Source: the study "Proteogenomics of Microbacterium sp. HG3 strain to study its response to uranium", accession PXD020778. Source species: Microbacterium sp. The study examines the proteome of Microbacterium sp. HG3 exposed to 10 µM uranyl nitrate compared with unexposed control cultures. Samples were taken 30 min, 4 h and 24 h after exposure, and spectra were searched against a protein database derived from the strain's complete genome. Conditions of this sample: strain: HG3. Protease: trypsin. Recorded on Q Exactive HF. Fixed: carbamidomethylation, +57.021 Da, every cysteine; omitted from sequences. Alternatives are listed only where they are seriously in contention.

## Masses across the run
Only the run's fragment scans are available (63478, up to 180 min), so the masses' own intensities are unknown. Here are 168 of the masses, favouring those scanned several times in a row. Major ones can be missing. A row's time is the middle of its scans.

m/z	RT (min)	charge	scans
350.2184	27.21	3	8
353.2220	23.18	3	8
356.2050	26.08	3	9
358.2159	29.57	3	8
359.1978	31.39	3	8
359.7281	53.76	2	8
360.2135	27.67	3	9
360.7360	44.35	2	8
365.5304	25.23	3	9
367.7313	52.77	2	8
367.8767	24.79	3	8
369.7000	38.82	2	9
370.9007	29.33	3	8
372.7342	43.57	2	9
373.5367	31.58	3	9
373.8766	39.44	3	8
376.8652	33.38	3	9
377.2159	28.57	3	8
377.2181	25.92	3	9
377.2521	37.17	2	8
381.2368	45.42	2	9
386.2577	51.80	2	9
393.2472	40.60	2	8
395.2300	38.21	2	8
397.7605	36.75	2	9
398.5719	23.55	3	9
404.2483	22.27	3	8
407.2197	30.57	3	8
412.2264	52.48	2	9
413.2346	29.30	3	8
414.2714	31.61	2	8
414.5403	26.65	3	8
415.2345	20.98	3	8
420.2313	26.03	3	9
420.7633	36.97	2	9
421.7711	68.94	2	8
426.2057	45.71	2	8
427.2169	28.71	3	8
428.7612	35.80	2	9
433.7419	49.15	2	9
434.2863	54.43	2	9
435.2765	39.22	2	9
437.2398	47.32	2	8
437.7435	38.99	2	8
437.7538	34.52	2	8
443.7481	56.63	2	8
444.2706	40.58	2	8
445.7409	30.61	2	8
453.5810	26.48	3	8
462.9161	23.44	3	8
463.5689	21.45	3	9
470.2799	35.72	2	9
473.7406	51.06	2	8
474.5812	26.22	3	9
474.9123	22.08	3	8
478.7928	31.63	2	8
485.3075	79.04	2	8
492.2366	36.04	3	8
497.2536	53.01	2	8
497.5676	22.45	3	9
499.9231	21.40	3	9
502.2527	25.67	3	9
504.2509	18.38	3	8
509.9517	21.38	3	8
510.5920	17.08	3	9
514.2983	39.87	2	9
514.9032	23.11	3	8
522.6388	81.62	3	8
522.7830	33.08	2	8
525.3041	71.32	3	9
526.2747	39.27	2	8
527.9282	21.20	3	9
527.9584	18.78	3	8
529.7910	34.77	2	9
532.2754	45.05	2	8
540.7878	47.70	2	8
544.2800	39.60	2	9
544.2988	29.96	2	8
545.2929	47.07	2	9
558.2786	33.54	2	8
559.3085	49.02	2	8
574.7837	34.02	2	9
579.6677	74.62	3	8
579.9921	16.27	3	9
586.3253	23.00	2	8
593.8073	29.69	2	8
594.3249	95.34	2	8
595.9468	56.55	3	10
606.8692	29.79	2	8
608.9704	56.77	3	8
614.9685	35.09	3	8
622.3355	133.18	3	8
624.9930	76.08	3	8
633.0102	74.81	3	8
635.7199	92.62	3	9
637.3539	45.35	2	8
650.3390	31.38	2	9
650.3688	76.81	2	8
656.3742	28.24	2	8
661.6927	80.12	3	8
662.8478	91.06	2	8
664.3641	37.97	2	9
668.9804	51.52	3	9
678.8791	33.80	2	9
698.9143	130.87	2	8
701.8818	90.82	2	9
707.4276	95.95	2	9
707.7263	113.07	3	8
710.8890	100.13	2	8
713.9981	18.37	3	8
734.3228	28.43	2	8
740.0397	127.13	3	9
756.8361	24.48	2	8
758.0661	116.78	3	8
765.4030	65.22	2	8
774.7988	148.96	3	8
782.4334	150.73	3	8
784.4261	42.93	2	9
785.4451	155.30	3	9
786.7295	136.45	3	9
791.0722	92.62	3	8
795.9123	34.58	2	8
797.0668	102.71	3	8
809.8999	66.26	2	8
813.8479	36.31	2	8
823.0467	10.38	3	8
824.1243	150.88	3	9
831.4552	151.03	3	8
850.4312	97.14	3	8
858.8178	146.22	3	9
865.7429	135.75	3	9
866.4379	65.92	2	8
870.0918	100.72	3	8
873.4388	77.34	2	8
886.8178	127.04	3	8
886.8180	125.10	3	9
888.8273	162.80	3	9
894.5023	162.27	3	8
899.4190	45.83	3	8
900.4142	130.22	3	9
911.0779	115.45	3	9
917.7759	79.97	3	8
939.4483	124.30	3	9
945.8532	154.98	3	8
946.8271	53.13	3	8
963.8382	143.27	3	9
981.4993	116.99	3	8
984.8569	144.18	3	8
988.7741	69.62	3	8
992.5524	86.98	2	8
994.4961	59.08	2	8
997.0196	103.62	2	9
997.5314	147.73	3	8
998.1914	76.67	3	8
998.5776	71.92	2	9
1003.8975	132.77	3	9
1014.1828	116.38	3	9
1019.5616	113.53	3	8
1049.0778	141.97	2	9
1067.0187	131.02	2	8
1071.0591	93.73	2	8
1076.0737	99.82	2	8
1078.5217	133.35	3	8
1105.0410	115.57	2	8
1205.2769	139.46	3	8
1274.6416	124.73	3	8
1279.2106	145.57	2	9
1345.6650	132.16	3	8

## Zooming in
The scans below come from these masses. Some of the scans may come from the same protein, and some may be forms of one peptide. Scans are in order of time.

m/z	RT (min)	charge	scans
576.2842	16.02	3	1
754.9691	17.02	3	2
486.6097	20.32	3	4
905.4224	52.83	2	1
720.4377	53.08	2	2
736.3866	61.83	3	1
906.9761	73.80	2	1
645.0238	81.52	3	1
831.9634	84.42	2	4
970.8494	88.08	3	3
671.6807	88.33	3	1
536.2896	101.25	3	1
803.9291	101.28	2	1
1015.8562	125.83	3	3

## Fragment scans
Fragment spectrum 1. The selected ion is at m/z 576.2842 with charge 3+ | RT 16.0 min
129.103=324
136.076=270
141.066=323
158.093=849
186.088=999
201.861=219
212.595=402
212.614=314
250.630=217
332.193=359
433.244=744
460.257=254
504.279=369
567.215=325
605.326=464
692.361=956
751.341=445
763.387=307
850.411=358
Fragment matches: y1-18 at 129.103; a2 at 158.093; b2 at 186.088; y3 at 332.193; y4 at 433.244; y5 at 504.279; b5 at 567.215; y6 at 605.326; y7 at 692.361; b7 at 751.341; y8 at 763.387; b8 at 850.411
Shortlist:
1. NADEHIAVNASTATGQK: firm

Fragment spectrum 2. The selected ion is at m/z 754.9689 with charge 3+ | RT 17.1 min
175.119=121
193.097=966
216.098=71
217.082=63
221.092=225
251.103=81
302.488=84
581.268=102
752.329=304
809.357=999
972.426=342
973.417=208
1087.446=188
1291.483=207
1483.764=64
Fragment matches: y1 at 175.119; a2 at 193.097; internal-NT at 216.098; internal-SE at 217.082; b2 at 221.092; y4 at 581.268; y6 at 752.329; y7 at 809.357; y8 at 972.426; y9 at 1087.446; b13 at 1291.483
Shortlist:
1. GYGSEGHDSANTDYGGNYNER: good

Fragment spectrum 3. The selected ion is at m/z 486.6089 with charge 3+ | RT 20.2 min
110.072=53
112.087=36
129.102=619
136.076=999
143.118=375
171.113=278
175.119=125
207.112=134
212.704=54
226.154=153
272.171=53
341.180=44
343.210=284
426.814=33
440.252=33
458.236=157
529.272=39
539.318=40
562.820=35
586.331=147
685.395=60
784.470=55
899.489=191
Fragment matches: immonium R-17 at 112.087; immonium Y at 136.076; a2 at 143.118; b2 at 171.113; y1 at 175.119; internal-PK at 226.154; y2 at 272.171; internal-PKD at 341.180; y3 at 343.210; internal-PKDV at 440.252; y4 at 458.236; internal-PKDVV at 539.318; y10^2 at 562.820; y5 at 586.331; y6 at 685.395; y7 at 784.470; y8 at 899.489
Shortlist:
1. VAYPKDVVKDAPR: firm

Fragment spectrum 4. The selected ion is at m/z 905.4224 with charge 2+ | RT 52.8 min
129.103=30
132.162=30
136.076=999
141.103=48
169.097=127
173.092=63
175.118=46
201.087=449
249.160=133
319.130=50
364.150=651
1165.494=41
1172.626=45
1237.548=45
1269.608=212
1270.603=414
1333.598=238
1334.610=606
Fragment matches: immonium Y at 136.076; internal-PA-28 at 141.103; internal-PA at 169.097; a2 at 173.092; y1 at 175.118; b2 at 201.087; b3 at 364.150; y10 at 1165.494; y12-64 at 1269.608; y12 at 1333.598
Shortlist:
1. AEYIPATDDEAM[Oxidation]QALR: good

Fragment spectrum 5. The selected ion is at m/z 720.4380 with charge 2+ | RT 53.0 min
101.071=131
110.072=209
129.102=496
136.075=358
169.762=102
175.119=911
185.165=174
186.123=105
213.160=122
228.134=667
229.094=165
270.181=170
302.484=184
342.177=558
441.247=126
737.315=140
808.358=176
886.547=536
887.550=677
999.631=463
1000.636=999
Fragment matches: immonium Q at 101.071; y1 at 175.119; internal-VL-28 at 185.165; internal-VL at 213.160; b2 at 228.134; internal-NN at 229.094; internal-VLG at 270.181; b3 at 342.177; b4 at 441.247; y8 at 886.547; y9 at 999.631
Shortlist:
1. INNVLGQALLTKR: good

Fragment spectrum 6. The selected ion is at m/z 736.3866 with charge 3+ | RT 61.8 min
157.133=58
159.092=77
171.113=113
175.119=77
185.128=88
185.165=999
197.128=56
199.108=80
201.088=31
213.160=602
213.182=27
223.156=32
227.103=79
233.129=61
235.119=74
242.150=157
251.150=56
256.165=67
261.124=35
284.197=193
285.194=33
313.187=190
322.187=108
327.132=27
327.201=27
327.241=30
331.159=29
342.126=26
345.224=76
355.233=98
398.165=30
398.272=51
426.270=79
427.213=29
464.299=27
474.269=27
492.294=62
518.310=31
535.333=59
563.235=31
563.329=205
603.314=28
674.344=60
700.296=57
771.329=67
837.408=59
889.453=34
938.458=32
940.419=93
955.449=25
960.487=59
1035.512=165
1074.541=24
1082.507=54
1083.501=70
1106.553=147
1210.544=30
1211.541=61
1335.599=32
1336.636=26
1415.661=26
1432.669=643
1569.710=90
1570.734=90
Fragment matches: internal-LA-28 at 157.133; internal-AV at 171.113; y1 at 175.119; internal-LA at 185.128; a2 at 185.165; internal-PT at 199.108; internal-AE at 201.088; b2 at 213.160; internal-IH-28 at 223.156; internal-HP at 235.119; internal-AAV at 242.150; internal-IH at 251.150; internal-LAA at 256.165; b3 at 284.197; internal-AAVA at 313.187; internal-AIH at 322.187; internal-PND at 327.132; a4 at 327.241; y3 at 345.224; b4 at 355.233; internal-PNDA at 398.165; y4 at 474.269; y5 at 603.314; y6 at 674.344; y7 at 837.408; y8 at 938.458; b19^2 at 960.487; y9 at 1035.512; y10 at 1106.553; y12 at 1335.599; y13-17 at 1415.661; y13 at 1432.669; y14 at 1569.710
Shortlist:
1. VLAAVAIHPNDAPTYAEEGLR: firm

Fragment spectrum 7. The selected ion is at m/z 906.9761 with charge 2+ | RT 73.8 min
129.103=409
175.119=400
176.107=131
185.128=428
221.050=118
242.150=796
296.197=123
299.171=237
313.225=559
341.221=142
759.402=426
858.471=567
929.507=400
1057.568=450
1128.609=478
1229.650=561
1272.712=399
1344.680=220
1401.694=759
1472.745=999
Fragment matches: y1 at 175.119; b2 at 185.128; b3 at 242.150; internal-QAV at 299.171; a4 at 313.225; b4 at 341.221; y7 at 759.402; y8 at 858.471; y9 at 929.507; y10 at 1057.568; y11 at 1128.609; y12 at 1229.650; y13 at 1344.680; y14 at 1401.694; y15 at 1472.745
Shortlist:
1. IAGVAGDTAQAVAEAELAR: firm

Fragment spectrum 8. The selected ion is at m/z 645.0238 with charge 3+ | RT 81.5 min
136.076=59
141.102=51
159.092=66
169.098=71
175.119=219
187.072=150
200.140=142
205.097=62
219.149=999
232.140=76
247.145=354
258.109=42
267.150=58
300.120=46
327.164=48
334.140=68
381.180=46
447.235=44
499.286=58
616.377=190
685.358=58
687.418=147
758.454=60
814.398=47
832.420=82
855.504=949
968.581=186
Fragment matches: internal-PA-28 at 141.102; internal-PA at 169.098; y1 at 175.119; internal-GE at 187.072; internal-AK at 200.140; internal-FG at 205.097; a2 at 219.149; y2 at 232.140; b2 at 247.145; internal-GEA at 258.109; internal-PAAS at 327.164; internal-FGE at 334.140; y6 at 616.377; y7 at 687.418; y8 at 758.454; y9 at 855.504; y10 at 968.581
Shortlist:
1. VFFGEGEAKLPAASAILGR: good

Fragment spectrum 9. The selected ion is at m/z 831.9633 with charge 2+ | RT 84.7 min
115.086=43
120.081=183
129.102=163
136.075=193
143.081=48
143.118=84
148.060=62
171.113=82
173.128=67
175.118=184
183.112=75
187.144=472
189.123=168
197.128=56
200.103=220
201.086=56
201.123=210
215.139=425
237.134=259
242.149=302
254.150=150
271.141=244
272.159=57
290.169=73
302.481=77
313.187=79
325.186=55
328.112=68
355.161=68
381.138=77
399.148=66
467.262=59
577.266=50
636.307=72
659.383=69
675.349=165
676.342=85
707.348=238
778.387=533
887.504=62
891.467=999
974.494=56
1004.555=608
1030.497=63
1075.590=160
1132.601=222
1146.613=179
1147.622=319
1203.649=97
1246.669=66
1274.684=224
Fragment matches: internal-AA-28 at 115.086; internal-AA at 143.081; y2-18 at 171.113; internal-VT-28 at 173.128; internal-VT-18 at 183.112; internal-TL-28 at 187.144; y2 at 189.123; internal-TL-18 at 197.128; internal-QA at 200.103; internal-AE at 201.086; internal-VT at 201.123; internal-TL at 215.139; b2 at 237.134; internal-IQ at 242.149; internal-QAA at 271.141; y3-18 at 272.159; y3 at 290.169; internal-IQA at 313.187; b6 at 636.307; y7 at 659.383; b7 at 707.348; b8 at 778.387; b9 at 891.467; b10 at 1004.555; b11 at 1132.601; b12 at 1203.649; b13 at 1274.684
Shortlist:
1. VHAAEQAALIQAAVTLG: firm

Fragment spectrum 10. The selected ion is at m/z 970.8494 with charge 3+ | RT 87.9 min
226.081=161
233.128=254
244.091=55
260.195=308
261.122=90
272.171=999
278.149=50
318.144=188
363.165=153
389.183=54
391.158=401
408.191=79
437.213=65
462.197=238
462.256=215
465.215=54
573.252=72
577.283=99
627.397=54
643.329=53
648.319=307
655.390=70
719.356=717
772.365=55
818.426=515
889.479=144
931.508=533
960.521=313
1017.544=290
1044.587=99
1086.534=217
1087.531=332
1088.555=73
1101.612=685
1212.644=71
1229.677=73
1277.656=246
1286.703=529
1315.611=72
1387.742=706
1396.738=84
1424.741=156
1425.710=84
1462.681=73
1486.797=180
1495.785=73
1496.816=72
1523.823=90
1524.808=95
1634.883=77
Fragment matches: internal-PY-28 at 233.128; y2 at 260.195; internal-PY at 261.122; internal-GPY at 318.144; internal-SFAG at 363.165; internal-AGPY at 389.183; internal-PYF at 408.191; y4 at 462.256; internal-GPYF at 465.215; y5 at 577.283; a5 at 627.397; y6 at 648.319; b5 at 655.390; y7 at 719.356; y8 at 818.426; b7 at 889.479; y9 at 931.508; b8 at 960.521; b9 at 1017.544; y10 at 1044.587; y11 at 1101.612; y12-17 at 1212.644; y12 at 1229.677; b11 at 1277.656; y13 at 1286.703; y14 at 1387.742; a12 at 1396.738; b12 at 1424.741; y15 at 1486.797; b13 at 1523.823
Shortlist:
1. RKEQISFAGPYFVTGQGLLVAADSDIK: firm

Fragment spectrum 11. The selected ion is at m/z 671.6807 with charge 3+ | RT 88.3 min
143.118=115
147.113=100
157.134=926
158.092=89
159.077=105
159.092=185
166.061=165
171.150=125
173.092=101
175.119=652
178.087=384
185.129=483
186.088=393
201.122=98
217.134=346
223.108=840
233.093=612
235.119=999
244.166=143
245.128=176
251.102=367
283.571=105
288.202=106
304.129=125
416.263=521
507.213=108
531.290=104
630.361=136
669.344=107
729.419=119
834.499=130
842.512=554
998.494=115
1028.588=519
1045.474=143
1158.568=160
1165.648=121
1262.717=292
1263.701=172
Fragment matches: y1-17 at 158.092; internal-SA at 159.077; immonium W at 159.092; y1 at 175.119; internal-AN at 186.088; internal-PF-28 at 217.134; a2 at 223.108; b2-18 at 233.093; internal-PH at 235.119; internal-PF at 245.128; b2 at 251.102; b3-18 at 304.129; y3 at 416.263; b5 at 507.213; y4 at 531.290; y5 at 630.361; y6 at 729.419; y7 at 842.512; y8 at 1028.588; y9 at 1165.648; y10 at 1262.717
Shortlist:
1. YSANAPFPHWIVVDLQR: firm

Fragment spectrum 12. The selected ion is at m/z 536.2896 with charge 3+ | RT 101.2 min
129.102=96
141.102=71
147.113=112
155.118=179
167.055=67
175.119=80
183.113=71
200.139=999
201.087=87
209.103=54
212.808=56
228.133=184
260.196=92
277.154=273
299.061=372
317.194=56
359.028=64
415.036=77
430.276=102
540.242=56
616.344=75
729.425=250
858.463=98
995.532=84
Fragment matches: y1 at 175.119; a2 at 200.139; internal-AE at 201.087; internal-AH at 209.103; b2 at 228.133; y3 at 317.194; y4 at 430.276; y6 at 616.344; y7 at 729.425; y8 at 858.463; y9 at 995.532
Shortlist:
1. NIAEIAHEIADLAAR: firm

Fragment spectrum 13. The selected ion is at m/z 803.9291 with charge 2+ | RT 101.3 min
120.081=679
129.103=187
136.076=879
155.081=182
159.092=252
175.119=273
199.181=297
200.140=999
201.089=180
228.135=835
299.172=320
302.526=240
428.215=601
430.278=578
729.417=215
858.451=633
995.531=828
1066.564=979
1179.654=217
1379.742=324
The same neutral mass as scan 12, at another charge and at about the same time. Recurring here: scan 12's b2, y1, y4 and y9.
Fragment matches: y1 at 175.119; a2 at 200.140; internal-AE at 201.089; b2 at 228.135; b3 at 299.172; b4 at 428.215; y4 at 430.278; y9 at 995.531; y10 at 1066.564; y11 at 1179.654; y13 at 1379.742
Shortlist:
1. NIAEIAHEIADLAAR: firm

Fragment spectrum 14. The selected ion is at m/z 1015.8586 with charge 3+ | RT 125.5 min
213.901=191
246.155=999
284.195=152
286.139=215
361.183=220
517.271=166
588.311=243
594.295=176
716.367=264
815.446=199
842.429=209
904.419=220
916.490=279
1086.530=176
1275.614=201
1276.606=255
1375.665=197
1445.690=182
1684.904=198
Fragment matches: -
Shortlist: not identified

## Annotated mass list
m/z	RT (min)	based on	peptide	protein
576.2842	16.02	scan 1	NADEHIAVNASTATGQK	Endo-alpha-N-acetylgalactosaminidase (A0AAD3ZXP0)
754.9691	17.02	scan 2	GYGSEGHDSANTDYGGNYNER	Endo-alpha-N-acetylgalactosaminidase (A0AAD3ZXP0)
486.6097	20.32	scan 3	VAYPKDVVKDAPR	-
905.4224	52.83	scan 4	AEYIPATDDEAM[Oxidation]QALR	trpB
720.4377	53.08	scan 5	INNVLGQALLTKR	trpB
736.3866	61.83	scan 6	VLAAVAIHPNDAPTYAEEGLR	-
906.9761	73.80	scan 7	IAGVAGDTAQAVAEAELAR	-
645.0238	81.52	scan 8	VFFGEGEAKLPAASAILGR	-
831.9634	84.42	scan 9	VHAAEQAALIQAAVTLG	-
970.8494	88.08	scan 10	RKEQISFAGPYFVTGQGLLVAADSDIK	-
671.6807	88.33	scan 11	YSANAPFPHWIVVDLQR	Endo-alpha-N-acetylgalactosaminidase (A0AAD3ZXP0)
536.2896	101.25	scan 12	NIAEIAHEIADLAAR	-
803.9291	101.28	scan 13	NIAEIAHEIADLAAR	-
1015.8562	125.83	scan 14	unknown	-

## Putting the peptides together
- Scans 1, 2 and 11: 3 peptides of Endo-alpha-N-acetylgalactosaminidase (F6W70_11765, A0AAD3ZXP0, Microbacterium maritypicum). These scans cover residues 85-101, 347-363 and 518-538 of its 1725 residues.
- Scans 4 and 5: 2 peptides of Tryptophan synthase beta chain (trpB, A0AAJ5VEG7, Microbacterium maritypicum). These scans cover residues 91-103 and 325-340 of its 422 residues.